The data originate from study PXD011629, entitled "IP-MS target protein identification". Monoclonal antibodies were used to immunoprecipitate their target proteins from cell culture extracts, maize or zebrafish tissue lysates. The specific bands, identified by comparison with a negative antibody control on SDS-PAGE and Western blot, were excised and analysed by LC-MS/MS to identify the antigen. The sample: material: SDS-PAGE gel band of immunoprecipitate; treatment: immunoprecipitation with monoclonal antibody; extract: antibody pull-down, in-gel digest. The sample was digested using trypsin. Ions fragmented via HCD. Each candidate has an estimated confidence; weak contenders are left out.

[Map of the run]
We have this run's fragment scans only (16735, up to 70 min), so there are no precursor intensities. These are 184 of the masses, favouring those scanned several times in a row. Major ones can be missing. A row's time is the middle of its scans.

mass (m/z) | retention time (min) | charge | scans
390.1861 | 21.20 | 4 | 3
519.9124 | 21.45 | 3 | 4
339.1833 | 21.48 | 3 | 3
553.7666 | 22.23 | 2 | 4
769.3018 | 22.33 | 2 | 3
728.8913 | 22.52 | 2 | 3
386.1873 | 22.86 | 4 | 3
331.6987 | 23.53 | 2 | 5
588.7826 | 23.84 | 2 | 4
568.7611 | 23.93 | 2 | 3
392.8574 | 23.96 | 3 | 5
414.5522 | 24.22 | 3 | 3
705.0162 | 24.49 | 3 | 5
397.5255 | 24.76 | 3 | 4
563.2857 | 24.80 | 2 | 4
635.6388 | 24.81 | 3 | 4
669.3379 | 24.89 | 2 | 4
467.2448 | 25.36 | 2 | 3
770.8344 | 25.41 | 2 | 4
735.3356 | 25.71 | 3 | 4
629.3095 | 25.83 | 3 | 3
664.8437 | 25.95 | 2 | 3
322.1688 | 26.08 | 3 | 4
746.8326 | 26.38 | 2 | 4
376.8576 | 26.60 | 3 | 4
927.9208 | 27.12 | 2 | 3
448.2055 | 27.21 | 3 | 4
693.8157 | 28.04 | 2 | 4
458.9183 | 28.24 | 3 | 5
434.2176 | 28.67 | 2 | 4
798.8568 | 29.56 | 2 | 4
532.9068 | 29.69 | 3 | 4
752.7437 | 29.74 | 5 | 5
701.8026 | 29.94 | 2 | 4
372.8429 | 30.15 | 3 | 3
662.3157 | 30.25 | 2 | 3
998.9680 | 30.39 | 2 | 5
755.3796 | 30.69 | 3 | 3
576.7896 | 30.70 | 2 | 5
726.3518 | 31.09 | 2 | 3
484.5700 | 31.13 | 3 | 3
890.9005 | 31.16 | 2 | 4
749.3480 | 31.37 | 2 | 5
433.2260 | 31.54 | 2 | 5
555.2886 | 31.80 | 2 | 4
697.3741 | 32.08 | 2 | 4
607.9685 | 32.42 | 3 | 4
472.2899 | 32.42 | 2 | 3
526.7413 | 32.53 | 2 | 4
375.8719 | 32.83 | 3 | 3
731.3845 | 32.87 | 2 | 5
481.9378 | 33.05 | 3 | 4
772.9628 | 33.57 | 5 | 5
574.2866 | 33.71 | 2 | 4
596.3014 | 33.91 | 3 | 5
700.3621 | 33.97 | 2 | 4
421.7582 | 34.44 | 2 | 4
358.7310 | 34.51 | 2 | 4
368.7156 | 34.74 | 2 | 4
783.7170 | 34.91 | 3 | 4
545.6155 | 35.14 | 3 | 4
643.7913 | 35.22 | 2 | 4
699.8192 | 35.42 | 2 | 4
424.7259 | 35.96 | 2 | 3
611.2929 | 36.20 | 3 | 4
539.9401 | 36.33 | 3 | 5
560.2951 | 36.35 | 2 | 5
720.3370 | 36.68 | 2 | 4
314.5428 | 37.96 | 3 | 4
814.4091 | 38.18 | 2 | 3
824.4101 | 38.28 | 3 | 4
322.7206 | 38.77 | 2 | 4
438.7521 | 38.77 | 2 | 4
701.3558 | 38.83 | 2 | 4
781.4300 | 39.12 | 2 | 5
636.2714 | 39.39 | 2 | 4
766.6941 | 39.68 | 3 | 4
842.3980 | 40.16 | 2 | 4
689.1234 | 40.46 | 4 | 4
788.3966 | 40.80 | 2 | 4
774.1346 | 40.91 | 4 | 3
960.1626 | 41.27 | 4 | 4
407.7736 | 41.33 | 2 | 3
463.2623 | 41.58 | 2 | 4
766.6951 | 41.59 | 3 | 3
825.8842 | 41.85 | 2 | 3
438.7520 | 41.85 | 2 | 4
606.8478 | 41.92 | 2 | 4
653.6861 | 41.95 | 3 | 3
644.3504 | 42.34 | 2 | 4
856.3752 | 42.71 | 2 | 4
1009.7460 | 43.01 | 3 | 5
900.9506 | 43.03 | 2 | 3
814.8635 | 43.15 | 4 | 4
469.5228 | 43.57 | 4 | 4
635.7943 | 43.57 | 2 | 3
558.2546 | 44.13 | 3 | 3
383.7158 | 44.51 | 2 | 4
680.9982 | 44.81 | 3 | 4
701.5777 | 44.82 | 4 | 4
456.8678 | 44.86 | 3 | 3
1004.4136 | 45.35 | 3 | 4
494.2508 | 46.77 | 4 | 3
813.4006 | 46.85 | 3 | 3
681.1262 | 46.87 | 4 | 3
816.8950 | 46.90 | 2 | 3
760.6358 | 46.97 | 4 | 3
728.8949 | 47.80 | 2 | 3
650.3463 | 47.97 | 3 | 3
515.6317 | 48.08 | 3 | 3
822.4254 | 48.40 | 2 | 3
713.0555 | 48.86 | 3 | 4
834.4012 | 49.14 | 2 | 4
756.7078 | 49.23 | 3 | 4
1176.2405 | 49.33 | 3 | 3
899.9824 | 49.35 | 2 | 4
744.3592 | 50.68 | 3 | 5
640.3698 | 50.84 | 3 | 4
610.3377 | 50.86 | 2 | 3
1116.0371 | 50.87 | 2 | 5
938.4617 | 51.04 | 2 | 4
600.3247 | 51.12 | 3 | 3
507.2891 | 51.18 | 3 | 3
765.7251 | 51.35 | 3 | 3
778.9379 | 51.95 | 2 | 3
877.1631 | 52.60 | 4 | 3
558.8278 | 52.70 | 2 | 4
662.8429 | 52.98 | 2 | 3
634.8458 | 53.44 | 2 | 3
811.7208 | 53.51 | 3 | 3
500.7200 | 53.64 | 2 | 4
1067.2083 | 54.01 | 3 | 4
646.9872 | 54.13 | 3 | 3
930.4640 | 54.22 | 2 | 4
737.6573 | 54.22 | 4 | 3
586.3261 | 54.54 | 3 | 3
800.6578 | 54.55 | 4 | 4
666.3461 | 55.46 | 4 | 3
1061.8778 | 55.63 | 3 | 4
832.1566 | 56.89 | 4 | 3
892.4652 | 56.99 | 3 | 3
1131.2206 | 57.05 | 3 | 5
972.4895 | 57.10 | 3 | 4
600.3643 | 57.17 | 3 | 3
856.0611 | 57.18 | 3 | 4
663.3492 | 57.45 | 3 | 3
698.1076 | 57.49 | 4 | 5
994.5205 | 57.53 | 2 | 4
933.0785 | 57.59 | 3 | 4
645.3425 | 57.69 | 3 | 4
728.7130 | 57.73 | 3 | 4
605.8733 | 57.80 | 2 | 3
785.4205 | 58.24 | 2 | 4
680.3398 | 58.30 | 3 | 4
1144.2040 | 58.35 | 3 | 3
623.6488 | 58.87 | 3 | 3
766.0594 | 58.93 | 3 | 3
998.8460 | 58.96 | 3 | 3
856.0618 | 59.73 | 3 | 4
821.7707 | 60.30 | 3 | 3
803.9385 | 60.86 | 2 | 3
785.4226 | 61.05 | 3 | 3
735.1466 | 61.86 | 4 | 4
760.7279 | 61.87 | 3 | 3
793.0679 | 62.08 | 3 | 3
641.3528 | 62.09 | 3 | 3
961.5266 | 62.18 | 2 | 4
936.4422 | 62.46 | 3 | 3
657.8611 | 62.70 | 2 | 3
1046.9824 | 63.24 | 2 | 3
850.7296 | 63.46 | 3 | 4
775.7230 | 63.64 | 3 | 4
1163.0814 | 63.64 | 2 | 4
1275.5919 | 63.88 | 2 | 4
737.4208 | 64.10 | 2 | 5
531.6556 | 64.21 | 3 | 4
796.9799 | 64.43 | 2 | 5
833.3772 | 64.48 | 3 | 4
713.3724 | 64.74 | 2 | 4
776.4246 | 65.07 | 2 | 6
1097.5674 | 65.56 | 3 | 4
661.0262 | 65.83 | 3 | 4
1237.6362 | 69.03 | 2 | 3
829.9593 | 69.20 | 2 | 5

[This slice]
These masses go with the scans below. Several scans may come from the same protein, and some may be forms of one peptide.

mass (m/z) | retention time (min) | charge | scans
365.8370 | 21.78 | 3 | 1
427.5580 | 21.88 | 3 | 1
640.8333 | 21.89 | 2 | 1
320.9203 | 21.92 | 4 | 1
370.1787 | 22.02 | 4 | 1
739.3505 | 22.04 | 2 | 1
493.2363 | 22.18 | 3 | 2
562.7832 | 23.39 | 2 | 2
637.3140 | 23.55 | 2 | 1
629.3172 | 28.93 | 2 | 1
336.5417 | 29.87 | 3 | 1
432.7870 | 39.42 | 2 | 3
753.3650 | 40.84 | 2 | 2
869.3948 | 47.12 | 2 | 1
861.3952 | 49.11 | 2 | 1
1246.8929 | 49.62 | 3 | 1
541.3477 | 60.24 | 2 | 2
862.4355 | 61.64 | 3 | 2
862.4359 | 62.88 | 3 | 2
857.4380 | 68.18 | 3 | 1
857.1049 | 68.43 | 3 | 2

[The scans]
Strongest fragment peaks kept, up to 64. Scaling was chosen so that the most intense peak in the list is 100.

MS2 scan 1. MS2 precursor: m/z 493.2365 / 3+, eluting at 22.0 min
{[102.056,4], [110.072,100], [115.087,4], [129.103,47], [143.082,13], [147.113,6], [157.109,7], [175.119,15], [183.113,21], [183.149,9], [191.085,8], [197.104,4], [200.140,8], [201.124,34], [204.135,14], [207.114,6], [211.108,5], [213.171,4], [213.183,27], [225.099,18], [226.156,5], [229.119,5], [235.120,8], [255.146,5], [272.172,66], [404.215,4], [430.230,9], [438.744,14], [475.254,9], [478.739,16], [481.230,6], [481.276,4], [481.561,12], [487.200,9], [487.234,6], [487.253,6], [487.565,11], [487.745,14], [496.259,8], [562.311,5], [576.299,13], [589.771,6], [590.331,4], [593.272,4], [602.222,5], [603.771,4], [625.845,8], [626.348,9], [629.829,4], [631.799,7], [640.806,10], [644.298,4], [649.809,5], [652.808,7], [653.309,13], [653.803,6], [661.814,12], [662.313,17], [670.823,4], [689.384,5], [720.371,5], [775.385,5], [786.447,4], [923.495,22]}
Suggested sequence: HSFDDRYREPR
Estimated confidence: 99%
Close rivals: none
Fragment matches:
y(1)	175.119
y(2)	272.172
y(6)^2+	438.744
y(7)^2+	496.259
y(10)^2+	670.823
b(2)	225.099
b(5)	602.222
b(9)^2+	603.771
y(1)-H2O	157.109
y(2)-NH3	255.146
y(6)-NH3^2+	430.230
y(7)-H2O^2+	487.253
y(7)-NH3^2+	487.745
y(10)-H2O^2+	661.814
y(10)-NH3^2+	662.313
a(2)	197.104
p-H2O^3+	487.234
p-NH3^3+	487.565
imm. E	102.056
imm. H	110.072

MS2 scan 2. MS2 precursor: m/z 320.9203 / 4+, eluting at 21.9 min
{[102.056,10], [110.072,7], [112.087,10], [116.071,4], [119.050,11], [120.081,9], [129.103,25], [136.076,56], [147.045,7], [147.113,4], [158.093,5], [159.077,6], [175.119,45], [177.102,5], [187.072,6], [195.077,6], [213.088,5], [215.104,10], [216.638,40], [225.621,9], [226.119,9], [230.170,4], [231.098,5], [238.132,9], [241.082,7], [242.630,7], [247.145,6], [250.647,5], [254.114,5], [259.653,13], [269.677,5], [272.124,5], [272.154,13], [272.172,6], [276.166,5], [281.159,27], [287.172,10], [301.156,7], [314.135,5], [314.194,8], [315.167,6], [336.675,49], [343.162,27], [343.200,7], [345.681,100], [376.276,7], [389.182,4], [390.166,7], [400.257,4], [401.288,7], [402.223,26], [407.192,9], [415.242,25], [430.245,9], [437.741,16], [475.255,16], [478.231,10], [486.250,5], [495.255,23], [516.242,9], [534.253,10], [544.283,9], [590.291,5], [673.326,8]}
Suggested sequence: YKDALEETRR
Estimated confidence: 99%
Close rivals: none
Fragment matches:
y(1)	175.119
y(3)^2+	216.638
y(4)^2+	281.159
y(5)^2+	345.681
y(6)^2+	402.223
y(7)^2+	437.741
y(8)^2+	495.255
b(3)	407.192
b(4)	478.231
y(1)-NH3	158.093
y(2)-NH3	314.194
y(3)-NH3	415.242
y(4)-NH3	544.283
y(4)-H2O^2+	272.154
y(5)-NH3	673.326
y(5)-H2O^2+	336.675
y(8)-H2O^2+	486.250
b(3)-H2O	389.182
b(3)-NH3	390.166
internal DA-CO	159.077
internal DA	187.072
internal ET-H2O	213.088
internal ET	231.098
internal KDA	315.167
internal EETR	516.242
imm. E	102.056
imm. R-NH3	112.087
imm. Y	136.076

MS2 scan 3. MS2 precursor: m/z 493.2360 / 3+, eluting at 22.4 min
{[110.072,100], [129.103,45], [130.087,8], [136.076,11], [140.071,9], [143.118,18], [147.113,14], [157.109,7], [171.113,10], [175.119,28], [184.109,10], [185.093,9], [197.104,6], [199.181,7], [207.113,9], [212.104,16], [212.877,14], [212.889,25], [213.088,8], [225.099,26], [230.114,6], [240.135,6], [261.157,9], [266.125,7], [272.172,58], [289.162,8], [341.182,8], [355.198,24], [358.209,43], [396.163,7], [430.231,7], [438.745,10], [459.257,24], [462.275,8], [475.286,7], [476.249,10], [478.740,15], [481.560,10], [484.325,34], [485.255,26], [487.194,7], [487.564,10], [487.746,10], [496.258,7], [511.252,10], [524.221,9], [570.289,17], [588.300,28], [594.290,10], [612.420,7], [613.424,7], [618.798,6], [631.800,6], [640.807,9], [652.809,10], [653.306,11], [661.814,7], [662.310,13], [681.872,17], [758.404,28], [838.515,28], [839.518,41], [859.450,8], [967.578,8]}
The same precursor as scan 1 and at about the same time. Shared peaks include scan 1's b(2), y(1), y(2), y(6)^2+ and y(7)^2+.
Suggested sequence: HSFDDRYREPR
Estimated confidence: 99%
Close rivals: none
Fragment matches:
y(1)	175.119
y(2)	272.172
y(6)^2+	438.745
y(7)^2+	496.258
b(2)	225.099
b(4)	487.194
y(1)-H2O	157.109
y(6)-NH3	859.450
y(6)-NH3^2+	430.231
y(7)-NH3^2+	487.746
y(9)-NH3^2+	618.798
y(10)-H2O^2+	661.814
y(10)-NH3^2+	662.310
a(2)	197.104
p-NH3^3+	487.564
imm. H	110.072
imm. Y	136.076

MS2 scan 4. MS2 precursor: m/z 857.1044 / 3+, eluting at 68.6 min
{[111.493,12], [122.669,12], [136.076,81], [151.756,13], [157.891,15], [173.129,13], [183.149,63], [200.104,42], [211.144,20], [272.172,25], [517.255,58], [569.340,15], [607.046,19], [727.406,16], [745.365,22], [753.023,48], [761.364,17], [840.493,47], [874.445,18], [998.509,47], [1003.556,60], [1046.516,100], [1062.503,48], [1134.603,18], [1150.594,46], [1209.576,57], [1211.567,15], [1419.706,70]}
Suggested sequence: KQAQIASLYM(ox)PLYGMLLDNMPR
Estimated confidence: 90%
Close rivals: none
Fragment matches:
y(2)	272.172
y(4)	517.255
y(6)	745.365
y(9)	1046.516
y(10)	1209.576
y(12)	1419.706
b(5)	569.340
b(7)	727.406
b(8)	840.493
b(9)	1003.556
b(10)	1150.594
internal PL-CO	183.149
internal QA	200.104
internal PL	211.144
imm. Y	136.076

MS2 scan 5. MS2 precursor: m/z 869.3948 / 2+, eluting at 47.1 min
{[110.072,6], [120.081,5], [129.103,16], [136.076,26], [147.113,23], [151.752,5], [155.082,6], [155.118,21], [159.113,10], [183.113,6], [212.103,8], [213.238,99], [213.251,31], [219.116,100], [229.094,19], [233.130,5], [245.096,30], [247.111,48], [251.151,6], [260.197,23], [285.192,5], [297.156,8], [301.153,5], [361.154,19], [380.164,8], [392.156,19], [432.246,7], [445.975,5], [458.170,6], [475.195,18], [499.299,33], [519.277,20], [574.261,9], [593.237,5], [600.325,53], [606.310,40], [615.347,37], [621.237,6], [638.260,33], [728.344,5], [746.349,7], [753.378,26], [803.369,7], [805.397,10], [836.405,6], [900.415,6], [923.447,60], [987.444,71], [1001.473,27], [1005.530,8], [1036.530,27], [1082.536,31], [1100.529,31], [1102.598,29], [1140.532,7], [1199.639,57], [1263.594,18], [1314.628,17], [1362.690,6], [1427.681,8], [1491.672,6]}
Suggested sequence: M(ox)VNNYISM(ox)FSSGDLK
Estimated confidence: 99%
Close rivals: none
Fragment matches:
y(1)	147.113
y(2)	260.197
y(4)	432.246
y(5)	519.277
y(6)	606.310
y(7)	753.378
y(8)	900.415
y(9)	987.444
y(10)	1100.529
y(11)	1263.594
y(13)	1491.672
y(13)^2+	746.349
b(2)	247.111
b(3)	361.154
b(4)	475.195
b(5)	638.260
y(1)-H2O	129.103
y(9)-CH4SO	923.447
y(10)-CH4SO	1036.530
y(13)-CH4SO	1427.681
b(2)-CH4SO	183.113
b(3)-CH4SO	297.156
b(4)-NH3	458.170
b(5)-CH4SO	574.261
b(5)-NH3	621.237
a(2)	219.116
internal NN	229.094
internal NNY	392.156
imm. F	120.081
imm. Y	136.076

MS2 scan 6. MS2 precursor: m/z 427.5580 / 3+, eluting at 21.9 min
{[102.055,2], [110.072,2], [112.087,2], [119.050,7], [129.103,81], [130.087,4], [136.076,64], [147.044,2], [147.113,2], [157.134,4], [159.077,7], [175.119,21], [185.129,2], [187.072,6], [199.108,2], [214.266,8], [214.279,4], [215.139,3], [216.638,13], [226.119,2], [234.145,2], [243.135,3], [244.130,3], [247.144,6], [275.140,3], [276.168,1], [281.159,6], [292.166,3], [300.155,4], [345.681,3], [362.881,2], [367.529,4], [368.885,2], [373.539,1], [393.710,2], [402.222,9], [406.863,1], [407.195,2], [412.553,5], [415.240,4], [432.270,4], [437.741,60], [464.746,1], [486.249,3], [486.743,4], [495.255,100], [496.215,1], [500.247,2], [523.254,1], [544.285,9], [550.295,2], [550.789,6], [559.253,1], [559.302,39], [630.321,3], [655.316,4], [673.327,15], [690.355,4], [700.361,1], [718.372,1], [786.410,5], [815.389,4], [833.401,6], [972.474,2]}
The same neutral mass as scan 2, in a different charge state and at about the same time. Recurring here: scan 2's b(3), y(1), y(3)^2+, y(4)^2+, y(5)^2+, y(6)^2+, y(7)^2+ and y(8)^2+.
Suggested sequence: YKDALEETRR
Estimated confidence: 99%
Close rivals: none
Fragment matches:
y(1)	175.119
y(3)	432.270
y(3)^2+	216.638
y(4)^2+	281.159
y(5)	690.355
y(5)^2+	345.681
y(6)^2+	402.222
y(7)^2+	437.741
y(8)^2+	495.255
y(9)^2+	559.302
b(2)	292.166
b(3)	407.195
y(3)-NH3	415.240
y(4)-NH3	544.285
y(5)-NH3	673.327
y(6)-NH3	786.410
y(6)-NH3^2+	393.710
y(8)-NH3	972.474
y(8)-H2O^2+	486.249
y(8)-NH3^2+	486.743
y(9)-H2O^2+	550.295
y(9)-NH3^2+	550.789
b(2)-NH3	275.140
internal AL-CO	157.134
internal DA-CO	159.077
internal AL	185.129
internal DA	187.072
internal LE-CO	215.139
internal LE	243.135
internal KD	244.130
internal DAL	300.155
imm. E	102.055
imm. R-NH3	112.087
imm. Y	136.076

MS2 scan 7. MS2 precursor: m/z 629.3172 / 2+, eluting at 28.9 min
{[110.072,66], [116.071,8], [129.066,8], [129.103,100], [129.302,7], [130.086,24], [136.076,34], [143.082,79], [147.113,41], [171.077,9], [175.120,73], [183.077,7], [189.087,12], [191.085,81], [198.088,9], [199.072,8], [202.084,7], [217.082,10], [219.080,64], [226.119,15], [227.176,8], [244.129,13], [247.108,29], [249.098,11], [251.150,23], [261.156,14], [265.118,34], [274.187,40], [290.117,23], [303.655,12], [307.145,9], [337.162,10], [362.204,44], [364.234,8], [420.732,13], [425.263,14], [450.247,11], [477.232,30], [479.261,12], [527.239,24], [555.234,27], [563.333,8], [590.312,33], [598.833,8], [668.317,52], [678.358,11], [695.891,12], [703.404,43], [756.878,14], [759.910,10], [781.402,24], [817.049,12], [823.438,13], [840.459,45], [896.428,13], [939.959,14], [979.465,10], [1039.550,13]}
Suggested sequence: SMAQHLIDTNK
Estimated confidence: 99%
Close rivals: none
Fragment matches:
y(1)	147.113
y(2)	261.156
y(3)	362.204
y(4)	477.232
y(5)	590.312
y(6)	703.404
y(7)	840.459
y(7)^2+	420.732
y(9)	1039.550
b(2)	219.080
b(3)	290.117
b(5)	555.234
b(6)	668.317
b(7)	781.402
b(8)	896.428
y(1)-H2O	129.103
y(1)-NH3	130.086
y(2)-NH3	244.129
y(7)-NH3	823.438
b(9)-H2O	979.465
a(2)	191.085
a(5)	527.239
internal DT-CO	189.087
internal DT-H2O	199.072
internal DT	217.082
internal LI	227.176
internal HL	251.150
internal AQH	337.162
internal HLI	364.234
internal AQHL	450.247
internal HLID	479.261
imm. H	110.072

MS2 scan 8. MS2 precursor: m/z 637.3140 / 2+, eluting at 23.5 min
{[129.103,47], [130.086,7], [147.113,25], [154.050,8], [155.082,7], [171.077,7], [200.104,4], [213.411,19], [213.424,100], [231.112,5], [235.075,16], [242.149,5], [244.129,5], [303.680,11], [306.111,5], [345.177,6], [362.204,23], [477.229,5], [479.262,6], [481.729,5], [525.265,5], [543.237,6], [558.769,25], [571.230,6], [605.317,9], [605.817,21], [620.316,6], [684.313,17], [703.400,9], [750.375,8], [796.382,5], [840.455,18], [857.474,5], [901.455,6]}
Compared with scan 7, this peptide measures about 15.99 Da heavier. The peaks in common include scan 7's y(1), y(3), y(4), y(6) and y(7). Shifted by that mass: scan 7's b(2) to 235.075, b(3) to 306.111, b(5) to 571.230, b(6) to 684.313.
Suggested sequence: SM(ox)AQHLIDTNK
Estimated confidence: 99%
Close rivals: none
Fragment matches:
y(1)	147.113
y(3)	362.204
y(4)	477.229
y(6)	703.400
y(7)	840.455
b(2)	235.075
b(3)	306.111
b(5)	571.230
b(6)	684.313
y(1)-H2O	129.103
y(1)-NH3	130.086
y(2)-NH3	244.129
y(3)-NH3	345.177
b(2)-CH4SO	171.077
b(6)-CH4SO	620.316
a(5)	543.237
p-CH4SO^2+	605.317
internal HLID	479.262

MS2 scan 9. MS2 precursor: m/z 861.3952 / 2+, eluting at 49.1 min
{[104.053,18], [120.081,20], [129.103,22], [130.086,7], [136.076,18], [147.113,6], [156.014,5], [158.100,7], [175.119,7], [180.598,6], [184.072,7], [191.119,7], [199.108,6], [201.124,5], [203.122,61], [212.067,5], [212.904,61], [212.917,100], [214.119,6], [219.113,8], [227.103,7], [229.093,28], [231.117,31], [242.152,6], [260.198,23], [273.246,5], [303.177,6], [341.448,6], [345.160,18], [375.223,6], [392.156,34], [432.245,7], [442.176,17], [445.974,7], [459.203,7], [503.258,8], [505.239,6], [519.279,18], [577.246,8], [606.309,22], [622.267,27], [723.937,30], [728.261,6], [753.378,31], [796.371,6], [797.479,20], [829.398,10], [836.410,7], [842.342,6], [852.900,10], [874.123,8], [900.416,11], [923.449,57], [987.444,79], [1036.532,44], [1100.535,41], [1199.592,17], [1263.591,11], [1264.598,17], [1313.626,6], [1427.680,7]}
Compared with scan 5, this peptide measures about 16.00 Da lighter. The peaks in common include scan 5's y(4), y(5), y(6), y(7), y(8), y(9), y(10) and y(11). Moved by the same mass: scan 5's b(2) to 231.117, b(3) to 345.160, b(4) to 459.203, b(5) to 622.267.
Suggested sequence: MVNNYISM(ox)FSSGDLK
Estimated confidence: 99%
Close rivals: none
Fragment matches:
y(1)	147.113
y(2)	260.198
y(3)	375.223
y(4)	432.245
y(5)	519.279
y(6)	606.309
y(7)	753.378
y(8)	900.416
y(9)	987.444
y(10)	1100.535
y(11)	1263.591
b(2)	231.117
b(3)	345.160
b(4)	459.203
b(5)	622.267
y(1)-H2O	129.103
y(1)-NH3	130.086
y(9)-CH4SO	923.449
y(10)-CH4SO	1036.532
y(11)-CH4SO	1199.592
y(13)-CH4SO	1427.680
b(4)-NH3	442.176
a(2)	203.122
p-CH4SO^2+	829.398
internal IS	201.124
internal VN	214.119
internal NN	229.093
internal NNY	392.156
internal NNYI	505.239
imm. M	104.053
imm. F	120.081
imm. Y	136.076

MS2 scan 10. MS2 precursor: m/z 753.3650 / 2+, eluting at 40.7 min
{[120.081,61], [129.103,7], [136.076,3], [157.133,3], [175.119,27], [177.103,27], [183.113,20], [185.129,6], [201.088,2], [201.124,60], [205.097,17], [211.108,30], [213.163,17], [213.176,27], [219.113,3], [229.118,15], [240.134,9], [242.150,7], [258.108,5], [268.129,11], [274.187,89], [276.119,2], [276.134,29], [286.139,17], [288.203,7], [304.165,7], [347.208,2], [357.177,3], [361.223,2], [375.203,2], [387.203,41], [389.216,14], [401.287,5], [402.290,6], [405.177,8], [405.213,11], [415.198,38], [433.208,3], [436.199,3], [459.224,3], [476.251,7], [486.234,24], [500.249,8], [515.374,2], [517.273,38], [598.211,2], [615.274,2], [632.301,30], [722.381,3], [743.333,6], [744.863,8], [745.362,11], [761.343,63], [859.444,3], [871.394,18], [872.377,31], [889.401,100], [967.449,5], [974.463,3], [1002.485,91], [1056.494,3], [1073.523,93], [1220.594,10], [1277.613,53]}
Suggested sequence: EVGFALQEDQDVR
Estimated confidence: 99%
Close rivals: none
Fragment matches:
y(1)	175.119
y(2)	274.187
y(3)	389.216
y(4)	517.273
y(5)	632.301
y(6)	761.343
y(7)	889.401
y(8)	1002.485
y(9)	1073.523
y(10)	1220.594
y(11)	1277.613
b(2)	229.118
b(3)	286.139
b(4)	433.208
y(4)-NH3	500.249
y(5)-NH3	615.274
y(6)-H2O	743.333
y(7)-H2O	871.394
y(7)-NH3	872.377
y(7)-H2O^2+	436.199
y(9)-NH3	1056.494
b(2)-H2O	211.108
b(3)-H2O	268.129
b(4)-H2O	415.198
b(5)-H2O	486.234
a(2)	201.124
a(4)	405.213
internal AL-CO	157.133
internal GF-CO	177.103
internal AL	185.129
internal GF	205.097
internal FA	219.113
internal LQ	242.150
internal QE	258.108
internal GFA	276.134
internal VGF	304.165
internal VGFA	375.203
imm. F	120.081

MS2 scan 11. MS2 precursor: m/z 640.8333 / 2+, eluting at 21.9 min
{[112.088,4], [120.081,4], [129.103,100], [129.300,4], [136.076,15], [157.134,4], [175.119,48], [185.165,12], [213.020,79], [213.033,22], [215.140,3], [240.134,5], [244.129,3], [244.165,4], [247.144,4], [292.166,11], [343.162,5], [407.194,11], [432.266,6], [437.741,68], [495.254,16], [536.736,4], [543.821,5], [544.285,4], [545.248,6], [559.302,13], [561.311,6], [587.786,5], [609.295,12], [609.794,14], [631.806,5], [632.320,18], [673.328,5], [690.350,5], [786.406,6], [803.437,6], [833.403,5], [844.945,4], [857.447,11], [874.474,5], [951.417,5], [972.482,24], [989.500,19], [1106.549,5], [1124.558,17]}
Same neutral mass as scan 2, at another charge and at about the same time. Recurring here: that scan's b(3), y(1), y(7)^2+ and y(8)^2+.
Suggested sequence: YKDALEETRR
Estimated confidence: 99%
Close rivals: none
Fragment matches:
y(1)	175.119
y(3)	432.266
y(4)	561.311
y(5)	690.350
y(6)	803.437
y(7)	874.474
y(7)^2+	437.741
y(8)	989.500
y(8)^2+	495.254
y(9)^2+	559.302
b(2)	292.166
b(3)	407.194
b(9)	1106.549
y(4)-NH3	544.285
y(5)-NH3	673.328
y(6)-NH3	786.406
y(7)-NH3	857.447
y(8)-NH3	972.482
p-NH3^2+	632.320
internal KD	244.129
imm. R-NH3	112.088
imm. Y	136.076

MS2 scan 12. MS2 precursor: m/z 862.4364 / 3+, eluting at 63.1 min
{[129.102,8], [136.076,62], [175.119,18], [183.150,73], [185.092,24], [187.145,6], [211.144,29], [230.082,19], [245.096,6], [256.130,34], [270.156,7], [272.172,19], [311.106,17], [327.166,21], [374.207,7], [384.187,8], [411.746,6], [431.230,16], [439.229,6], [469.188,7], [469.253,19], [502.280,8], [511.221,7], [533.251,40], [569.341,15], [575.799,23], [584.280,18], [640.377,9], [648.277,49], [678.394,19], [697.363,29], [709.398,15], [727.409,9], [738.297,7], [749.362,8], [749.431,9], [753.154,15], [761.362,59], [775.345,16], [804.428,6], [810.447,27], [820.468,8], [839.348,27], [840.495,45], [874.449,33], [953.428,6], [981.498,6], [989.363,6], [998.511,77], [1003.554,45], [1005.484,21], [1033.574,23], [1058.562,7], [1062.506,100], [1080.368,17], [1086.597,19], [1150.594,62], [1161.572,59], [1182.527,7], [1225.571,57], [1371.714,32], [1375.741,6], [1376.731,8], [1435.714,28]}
Compared with scan 4, this peptide measures about 16.00 Da heavier. Shared peaks include scan 4's b(5), b(7), b(8), b(9), b(10) and y(2). Moved by the same mass: scan 4's y(4) to 533.251, y(6) to 761.362, y(9) to 1062.506, y(10) to 1225.571, y(12) to 1435.714.
Suggested sequence: KQAQIASLYM(ox)PLYGMLLDNM(ox)PR
Estimated confidence: 99%
Close rivals: none
Fragment matches:
y(1)	175.119
y(2)	272.172
y(4)	533.251
y(5)	648.277
y(6)	761.362
y(7)	874.449
y(8)	1005.484
y(9)	1062.506
y(10)	1225.571
y(12)	1435.714
b(5)	569.341
b(6)	640.377
b(7)	727.409
b(8)	840.495
b(9)	1003.554
b(9)^2+	502.280
b(10)	1150.594
b(10)^2+	575.799
y(4)-CH4SO	469.253
y(5)-CH4SO	584.280
y(6)-CH4SO	697.363
y(7)-CH4SO	810.447
y(9)-CH4SO	998.511
y(10)-CH4SO	1161.572
y(12)-CH4SO	1371.714
b(4)-NH3	439.229
b(7)-H2O	709.398
b(8)-H2O^2+	411.746
b(10)-CH4SO	1086.597
internal PL-CO	183.150
internal PL	211.144
internal M(ox)P	245.096
internal YM(ox)	311.106
internal PLY	374.207
internal PLYG	431.230
internal SLYM(ox)	511.221
imm. Y	136.076

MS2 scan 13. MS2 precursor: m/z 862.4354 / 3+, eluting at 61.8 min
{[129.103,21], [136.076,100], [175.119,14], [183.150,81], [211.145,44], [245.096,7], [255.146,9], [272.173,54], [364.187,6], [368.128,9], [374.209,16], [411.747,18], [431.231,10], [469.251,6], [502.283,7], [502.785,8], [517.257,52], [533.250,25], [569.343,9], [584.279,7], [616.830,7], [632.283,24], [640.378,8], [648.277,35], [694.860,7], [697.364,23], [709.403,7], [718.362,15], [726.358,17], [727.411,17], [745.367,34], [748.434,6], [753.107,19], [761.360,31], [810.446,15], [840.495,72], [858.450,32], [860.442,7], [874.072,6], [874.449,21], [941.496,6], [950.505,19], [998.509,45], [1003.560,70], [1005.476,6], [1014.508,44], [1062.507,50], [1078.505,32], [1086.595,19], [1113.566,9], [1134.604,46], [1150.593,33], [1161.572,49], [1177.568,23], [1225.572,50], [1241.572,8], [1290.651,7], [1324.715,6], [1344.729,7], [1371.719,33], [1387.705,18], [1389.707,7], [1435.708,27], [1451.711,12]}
The same precursor as scan 12. A modification may sit on another residue here, which would move the fragments between the two sites. Shared peaks include scan 12's b(9), b(9)^2+, b(10), y(1), y(2), y(9), y(10) and y(12).
Suggested sequence: KQAQIASLYM(ox)PLYGM(ox)LLDNMPR
Estimated confidence: 60%
Close rivals: KQAQIASLYM(ox)PLYGMLLDNM(ox)PR (35%)
The site of the modification is ambiguous.
Fragment matches for the first candidate:
y(1)	175.119
y(2)	272.173
y(4)	517.257
y(5)	632.283
y(6)	745.367
y(7)	858.450
y(9)	1062.507
y(10)	1225.572
y(12)	1435.708
y(12)^2+	718.362
b(5)	569.343
b(6)	640.378
b(7)	727.411
b(8)	840.495
b(9)	1003.560
b(9)^2+	502.283
b(10)	1150.593
y(2)-NH3	255.146
y(9)-CH4SO	998.509
y(10)-CH4SO	1161.572
y(12)-CH4SO	1371.719
b(7)-H2O	709.403
b(8)-H2O^2+	411.747
b(10)-CH4SO	1086.595
internal PL-CO	183.150
internal PL	211.145
internal M(ox)P	245.096
internal SLY	364.187
internal YGM(ox)	368.128
internal PLY	374.209
internal PLYG	431.231
imm. Y	136.076
b(9)^2+ 13C	502.785

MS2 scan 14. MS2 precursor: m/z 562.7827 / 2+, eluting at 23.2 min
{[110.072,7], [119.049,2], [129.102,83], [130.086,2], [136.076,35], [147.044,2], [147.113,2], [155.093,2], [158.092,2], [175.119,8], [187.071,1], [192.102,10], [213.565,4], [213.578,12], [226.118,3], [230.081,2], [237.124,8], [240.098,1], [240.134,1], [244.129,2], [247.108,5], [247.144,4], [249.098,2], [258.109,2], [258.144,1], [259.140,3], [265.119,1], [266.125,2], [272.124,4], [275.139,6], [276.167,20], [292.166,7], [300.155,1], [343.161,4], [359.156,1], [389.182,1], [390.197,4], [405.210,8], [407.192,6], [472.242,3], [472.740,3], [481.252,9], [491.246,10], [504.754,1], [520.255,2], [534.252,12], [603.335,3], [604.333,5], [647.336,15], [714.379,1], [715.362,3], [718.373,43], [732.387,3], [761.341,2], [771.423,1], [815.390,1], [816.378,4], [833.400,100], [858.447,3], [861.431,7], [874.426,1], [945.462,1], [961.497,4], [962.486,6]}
Compared with scan 11, this peptide measures about 156.10 Da lighter. Recurring here: scan 11's b(2), b(3) and y(1). Shifted by that mass: scan 11's y(3) to 276.167 (y(2) here), y(4) to 405.210 (y(3) here), y(5) to 534.252 (y(4) here), y(6) to 647.336 (y(5) here), y(7) to 718.373 (y(6) here).
Suggested sequence: YKDALEETR
Estimated confidence: 99%
Close rivals: none
Fragment matches:
y(1)	175.119
y(2)	276.167
y(3)	405.210
y(4)	534.252
y(5)	647.336
y(6)	718.373
y(7)	833.400
y(8)	961.497
y(8)^2+	481.252
b(2)	292.166
b(3)	407.192
y(1)-NH3	158.092
y(2)-NH3	259.140
y(7)-H2O	815.390
y(7)-NH3	816.378
y(8)-H2O^2+	472.242
y(8)-NH3^2+	472.740
b(2)-NH3	275.139
b(3)-H2O	389.182
internal DA	187.071
internal KD	244.129
internal DAL	300.155
imm. Y	136.076

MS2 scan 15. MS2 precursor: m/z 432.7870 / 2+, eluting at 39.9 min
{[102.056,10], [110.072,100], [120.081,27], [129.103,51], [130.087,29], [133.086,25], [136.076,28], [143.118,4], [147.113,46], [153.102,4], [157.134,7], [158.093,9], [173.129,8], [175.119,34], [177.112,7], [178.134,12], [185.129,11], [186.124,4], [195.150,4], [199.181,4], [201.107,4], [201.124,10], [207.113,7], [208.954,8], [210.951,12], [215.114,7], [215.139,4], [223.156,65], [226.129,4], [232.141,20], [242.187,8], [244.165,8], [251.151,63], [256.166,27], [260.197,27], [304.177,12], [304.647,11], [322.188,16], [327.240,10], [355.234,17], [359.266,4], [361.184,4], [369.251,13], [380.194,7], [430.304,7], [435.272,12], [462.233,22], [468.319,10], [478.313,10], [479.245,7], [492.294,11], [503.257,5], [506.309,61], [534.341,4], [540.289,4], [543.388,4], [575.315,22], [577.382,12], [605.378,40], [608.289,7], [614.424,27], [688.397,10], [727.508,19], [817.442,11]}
Suggested sequence: HLALAVLK
Estimated confidence: 99%
Close rivals: none
Fragment matches:
y(1)	147.113
y(2)	260.197
y(3)	359.266
y(4)	430.304
y(5)	543.388
y(6)	614.424
y(7)	727.508
b(2)	251.151
b(3)	322.188
b(4)	435.272
b(5)	506.309
b(6)	605.378
y(1)-H2O	129.103
y(1)-NH3	130.087
y(2)-H2O	242.187
b(3)-H2O	304.177
a(2)	223.156
a(5)	478.313
a(6)	577.382
internal LA-CO	157.134
internal LA	185.129
internal ALA	256.166
internal ALAV	355.234
internal LALA	369.251
imm. H	110.072

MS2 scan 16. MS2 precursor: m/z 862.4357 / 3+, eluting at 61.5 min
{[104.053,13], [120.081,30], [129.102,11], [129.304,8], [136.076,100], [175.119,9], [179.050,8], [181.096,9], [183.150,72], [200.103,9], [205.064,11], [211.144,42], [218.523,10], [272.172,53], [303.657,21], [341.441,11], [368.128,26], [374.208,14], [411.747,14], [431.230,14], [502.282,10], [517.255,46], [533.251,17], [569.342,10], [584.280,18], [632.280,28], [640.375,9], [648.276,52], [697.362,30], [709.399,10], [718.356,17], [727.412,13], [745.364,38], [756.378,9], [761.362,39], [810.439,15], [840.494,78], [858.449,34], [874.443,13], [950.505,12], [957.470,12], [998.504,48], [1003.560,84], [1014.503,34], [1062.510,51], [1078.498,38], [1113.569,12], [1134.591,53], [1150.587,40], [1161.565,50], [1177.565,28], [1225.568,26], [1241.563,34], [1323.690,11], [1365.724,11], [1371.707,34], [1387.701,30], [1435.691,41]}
Same precursor as scan 12, but 2 min earlier. The peaks in common include scan 12's y(2), y(4), y(5), y(6), y(7), y(9), y(10) and y(12).
Suggested sequence: KQAQIASLYM(ox)PLYGMLLDNM(ox)PR
Estimated confidence: 50%
Close rivals: KQAQIASLYM(ox)PLYGM(ox)LLDNMPR (45%)
The site of the modification is ambiguous.
Fragment matches for the first candidate:
y(1)	175.119
y(2)	272.172
y(4)	533.251
y(5)	648.276
y(6)	761.362
y(7)	874.443
y(9)	1062.510
y(10)	1225.568
y(12)	1435.691
y(12)^2+	718.356
b(5)	569.342
b(6)	640.375
b(7)	727.412
b(8)	840.494
b(9)	1003.560
b(9)^2+	502.282
b(10)	1150.587
y(5)-CH4SO	584.280
y(6)-CH4SO	697.362
y(9)-CH4SO	998.504
y(10)-CH4SO	1161.565
y(12)-CH4SO	1371.707
b(2)-H2O^2+	120.081
b(7)-H2O	709.399
b(8)-H2O^2+	411.747
internal PL-CO	183.150
internal QA	200.103
internal PL	211.144
internal PLY	374.208
internal PLYG	431.230
imm. M	104.053
imm. Y	136.076

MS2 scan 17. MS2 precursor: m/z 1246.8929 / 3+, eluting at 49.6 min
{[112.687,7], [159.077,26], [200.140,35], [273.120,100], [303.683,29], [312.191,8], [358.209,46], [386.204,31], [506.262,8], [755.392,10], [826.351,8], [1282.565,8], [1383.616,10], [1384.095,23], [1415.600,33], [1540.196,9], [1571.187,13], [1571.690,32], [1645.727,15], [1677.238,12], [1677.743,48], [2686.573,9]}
Suggested sequence: SANIPDPLTPSESTQELHASDM(ox)PEYSVTNEFC(cam)R
Estimated confidence: 60%
Close rivals: anything else (40%)
Fragment matches:
y(6)	826.351
y(24)^2+	1415.600
y(27)^2+	1571.187
y(29)^2+	1677.238
b(2)	159.077
b(3)	273.120
b(4)	386.204
a(4)	358.209
internal PLT	312.191
y(27)^2+ 13C	1571.690

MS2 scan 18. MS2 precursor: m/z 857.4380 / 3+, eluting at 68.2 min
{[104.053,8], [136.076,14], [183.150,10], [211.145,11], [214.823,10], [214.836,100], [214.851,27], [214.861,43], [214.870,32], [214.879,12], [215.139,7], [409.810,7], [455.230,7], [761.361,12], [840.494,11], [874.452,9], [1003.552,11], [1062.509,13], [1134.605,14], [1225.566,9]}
Suggested sequence: KQAQIASLYMPLYGMLLDNM(ox)PR at M+1
Estimated confidence: 85%
Close rivals: anything else (15%)
Fragment matches:
y(6)	761.361
y(7)	874.452
y(9)	1062.509
y(10)	1225.566
b(8)	840.494
b(9)	1003.552
b(10)	1134.605
imm. M	104.053
imm. Y	136.076

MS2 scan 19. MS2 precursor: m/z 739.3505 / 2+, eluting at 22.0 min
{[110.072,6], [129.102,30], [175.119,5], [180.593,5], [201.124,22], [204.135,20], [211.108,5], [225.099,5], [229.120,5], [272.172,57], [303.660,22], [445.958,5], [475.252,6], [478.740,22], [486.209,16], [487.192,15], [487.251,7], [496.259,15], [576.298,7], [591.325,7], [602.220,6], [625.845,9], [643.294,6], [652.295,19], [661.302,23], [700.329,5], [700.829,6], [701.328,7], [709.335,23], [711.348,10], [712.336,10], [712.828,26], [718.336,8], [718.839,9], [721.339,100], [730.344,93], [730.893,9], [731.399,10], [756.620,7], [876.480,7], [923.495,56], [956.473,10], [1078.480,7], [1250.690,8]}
The same neutral mass as scan 3, at another charge and at about the same time. The peaks in common include that scan's b(2), b(4), y(1), y(2) and y(7)^2+.
Suggested sequence: HSFDDRYREPR
Estimated confidence: 99%
Close rivals: none
Fragment matches:
y(1)	175.119
y(2)	272.172
y(6)	876.480
y(7)^2+	496.259
b(2)	225.099
b(4)	487.192
b(5)	602.220
b(10)^2+	652.295
y(7)-H2O^2+	487.251
b(10)-H2O^2+	643.294
p-H2O^2+	730.344
imm. H	110.072

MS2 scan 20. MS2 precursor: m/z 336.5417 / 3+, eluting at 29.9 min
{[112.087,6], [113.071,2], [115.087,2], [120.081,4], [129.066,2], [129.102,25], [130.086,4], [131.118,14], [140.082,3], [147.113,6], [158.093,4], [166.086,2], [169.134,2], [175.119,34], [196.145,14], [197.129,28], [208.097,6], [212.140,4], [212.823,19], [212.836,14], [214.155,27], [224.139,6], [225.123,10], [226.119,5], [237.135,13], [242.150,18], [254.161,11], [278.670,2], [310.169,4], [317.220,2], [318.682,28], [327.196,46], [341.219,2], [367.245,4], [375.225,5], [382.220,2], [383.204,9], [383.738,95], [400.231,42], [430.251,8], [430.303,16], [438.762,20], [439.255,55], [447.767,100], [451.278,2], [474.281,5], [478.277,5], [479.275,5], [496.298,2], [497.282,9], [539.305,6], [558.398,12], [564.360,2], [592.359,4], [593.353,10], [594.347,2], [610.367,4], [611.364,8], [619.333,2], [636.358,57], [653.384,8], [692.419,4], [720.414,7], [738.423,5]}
Suggested sequence: IQLPRPQR
Estimated confidence: 99%
Close rivals: none
Fragment matches:
y(1)	175.119
y(3)	400.231
y(4)^2+	278.670
y(5)	653.384
y(5)^2+	327.196
y(6)^2+	383.738
y(7)^2+	447.767
b(2)	242.150
y(1)-NH3	158.093
y(3)-H2O	382.220
y(3)-NH3	383.204
y(4)-NH3	539.305
y(5)-NH3	636.358
y(5)-NH3^2+	318.682
y(6)-NH3^2+	375.225
y(7)-NH3^2+	439.255
b(2)-H2O	224.139
b(2)-NH3	225.123
a(2)	214.155
internal PQ	226.119
internal PR	254.161
internal LPR	367.245
internal PRPQ	479.275
imm. R-NH3	112.087

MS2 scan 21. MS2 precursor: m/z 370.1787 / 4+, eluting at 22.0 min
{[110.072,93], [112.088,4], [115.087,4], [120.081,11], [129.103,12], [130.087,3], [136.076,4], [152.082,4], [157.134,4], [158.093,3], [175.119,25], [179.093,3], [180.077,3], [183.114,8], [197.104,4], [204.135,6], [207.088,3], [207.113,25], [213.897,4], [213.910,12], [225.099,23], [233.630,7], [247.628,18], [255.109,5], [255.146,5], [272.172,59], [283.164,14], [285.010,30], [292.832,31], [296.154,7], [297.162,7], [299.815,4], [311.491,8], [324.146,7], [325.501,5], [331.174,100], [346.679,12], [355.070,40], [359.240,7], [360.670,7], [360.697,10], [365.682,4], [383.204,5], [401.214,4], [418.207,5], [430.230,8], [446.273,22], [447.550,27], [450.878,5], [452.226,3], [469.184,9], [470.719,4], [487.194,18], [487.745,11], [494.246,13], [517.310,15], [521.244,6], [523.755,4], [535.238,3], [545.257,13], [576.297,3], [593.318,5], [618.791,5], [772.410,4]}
The same neutral mass as scan 3, at another charge and at about the same time. The peaks in common include scan 3's b(2), b(4), y(1) and y(2).
Suggested sequence: HSFDDRYREPR
Estimated confidence: 99%
Close rivals: none
Fragment matches:
y(1)	175.119
y(2)	272.172
y(3)	401.214
y(5)^2+	360.697
y(6)^3+	292.832
y(7)^3+	331.174
y(10)^3+	447.550
b(2)	225.099
b(4)	487.194
y(1)-NH3	158.093
y(2)-NH3	255.146
y(3)-H2O	383.204
y(6)-NH3^2+	430.230
y(7)-NH3^2+	487.745
y(8)-NH3^2+	545.257
y(9)-NH3^2+	618.791
b(2)-H2O	207.088
b(4)-H2O	469.184
a(2)	197.104
imm. H	110.072
imm. R-NH3	112.088
imm. F	120.081
imm. Y	136.076
Likely co-fragmented peptide: HRAEVASALR, 3+, precursor 370.54. Ions: y(3) 359.240, y(4) 446.273, b(4) 494.246, y(5) 517.310, b(5) 593.318

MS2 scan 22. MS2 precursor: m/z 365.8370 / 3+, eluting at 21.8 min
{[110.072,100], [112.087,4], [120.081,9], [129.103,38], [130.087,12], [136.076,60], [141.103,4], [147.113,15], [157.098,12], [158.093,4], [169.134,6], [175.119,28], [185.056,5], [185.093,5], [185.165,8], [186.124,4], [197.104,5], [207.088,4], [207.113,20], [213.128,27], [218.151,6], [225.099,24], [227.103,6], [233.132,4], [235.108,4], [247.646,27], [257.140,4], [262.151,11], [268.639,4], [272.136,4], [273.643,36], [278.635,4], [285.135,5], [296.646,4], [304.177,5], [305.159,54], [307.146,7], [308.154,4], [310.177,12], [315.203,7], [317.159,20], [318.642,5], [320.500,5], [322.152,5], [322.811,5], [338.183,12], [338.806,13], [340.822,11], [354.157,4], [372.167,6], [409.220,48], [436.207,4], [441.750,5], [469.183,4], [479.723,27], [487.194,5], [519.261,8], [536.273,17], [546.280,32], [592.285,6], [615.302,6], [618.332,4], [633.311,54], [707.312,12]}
Relative to scan 21, the neutral mass is about 382.20 Da lighter. Shared peaks include that scan's b(2), b(4) and y(1).
Suggested sequence: HSFDDRYR
Estimated confidence: 99%
Close rivals: none
Fragment matches:
y(1)	175.119
y(2)	338.183
y(3)^2+	247.646
y(4)^2+	305.159
y(6)^2+	436.207
y(7)^2+	479.723
b(2)	225.099
b(3)	372.167
b(4)	487.194
y(1)-NH3	158.093
y(4)-NH3	592.285
y(4)-NH3^2+	296.646
y(5)-NH3	707.312
b(2)-H2O	207.088
b(3)-H2O	354.157
b(4)-H2O	469.183
a(2)	197.104
internal SF-CO	207.113
internal SF	235.108
internal DR	272.136
imm. H	110.072
imm. R-NH3	112.087
imm. F	120.081
imm. Y	136.076

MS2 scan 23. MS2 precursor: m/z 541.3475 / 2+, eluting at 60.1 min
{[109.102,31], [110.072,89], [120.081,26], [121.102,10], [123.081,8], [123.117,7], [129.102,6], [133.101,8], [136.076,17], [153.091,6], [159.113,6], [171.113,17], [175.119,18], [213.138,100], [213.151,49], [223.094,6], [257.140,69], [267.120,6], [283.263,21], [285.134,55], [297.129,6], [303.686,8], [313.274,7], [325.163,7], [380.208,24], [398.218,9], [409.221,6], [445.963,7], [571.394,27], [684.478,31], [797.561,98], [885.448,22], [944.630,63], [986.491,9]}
Suggested sequence: HFLIGILLR
Estimated confidence: 99%
Close rivals: none
Fragment matches:
y(1)	175.119
y(5)	571.394
y(6)	684.478
y(7)	797.561
y(8)	944.630
b(2)	285.134
b(3)	398.218
b(3)-H2O	380.208
a(2)	257.140
internal IG	171.113
imm. H	110.072
imm. F	120.081

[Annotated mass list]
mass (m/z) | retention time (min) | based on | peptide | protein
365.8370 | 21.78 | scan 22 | HSFDDRYR | DOCK10
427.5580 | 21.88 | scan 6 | YKDALEETRR | DOCK10
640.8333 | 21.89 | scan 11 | YKDALEETRR | DOCK10
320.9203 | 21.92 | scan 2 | YKDALEETRR | DOCK10
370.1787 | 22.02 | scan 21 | HSFDDRYREPR | DOCK10
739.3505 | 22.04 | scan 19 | HSFDDRYREPR | DOCK10
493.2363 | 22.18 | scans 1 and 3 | HSFDDRYREPR | DOCK10
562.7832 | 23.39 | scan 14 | YKDALEETR | DOCK10
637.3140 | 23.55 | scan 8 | SM(ox)AQHLIDTNK | DOCK10
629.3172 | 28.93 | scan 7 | SMAQHLIDTNK | DOCK10
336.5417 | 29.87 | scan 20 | IQLPRPQR | DOCK10
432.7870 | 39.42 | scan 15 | HLALAVLK | DOCK10
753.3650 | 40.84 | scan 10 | EVGFALQEDQDVR | DOCK10
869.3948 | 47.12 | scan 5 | M(ox)VNNYISM(ox)FSSGDLK | DOCK10
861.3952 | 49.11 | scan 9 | MVNNYISM(ox)FSSGDLK | DOCK10
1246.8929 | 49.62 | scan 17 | SANIPDPLTPSESTQELHASDM(ox)PEYSVTNEFC(cam)R (uncertain) | DOCK10, if the peptide is right
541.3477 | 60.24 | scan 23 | HFLIGILLR | DOCK10
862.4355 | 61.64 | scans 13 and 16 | KQAQIASLYM(ox)PLYGM(ox)LLDNMPR (site uncertain) | DOCK10
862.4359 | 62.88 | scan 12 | KQAQIASLYM(ox)PLYGMLLDNM(ox)PR | DOCK10
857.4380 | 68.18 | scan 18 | KQAQIASLYMPLYGMLLDNM(ox)PR at M+1 | DOCK10
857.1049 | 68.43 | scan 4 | KQAQIASLYM(ox)PLYGMLLDNMPR | DOCK10

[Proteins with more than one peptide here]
- Scans 1, 2, 3, 4, 5, 6, 7, 8, 9, 10, 11, 12, 13, 14, 15, 16, 18, 19, 20, 21, 22 and 23: 11 peptides of Dedicator of cytokinesis protein 10 (DOCK10, Q96BY6, Homo sapiens). These scans cover residues 1000-1018, 1042-1051, 1075-1089, 1151-1180 and 1186-1218 of its 2186 residues. Scan 17 may belong here too.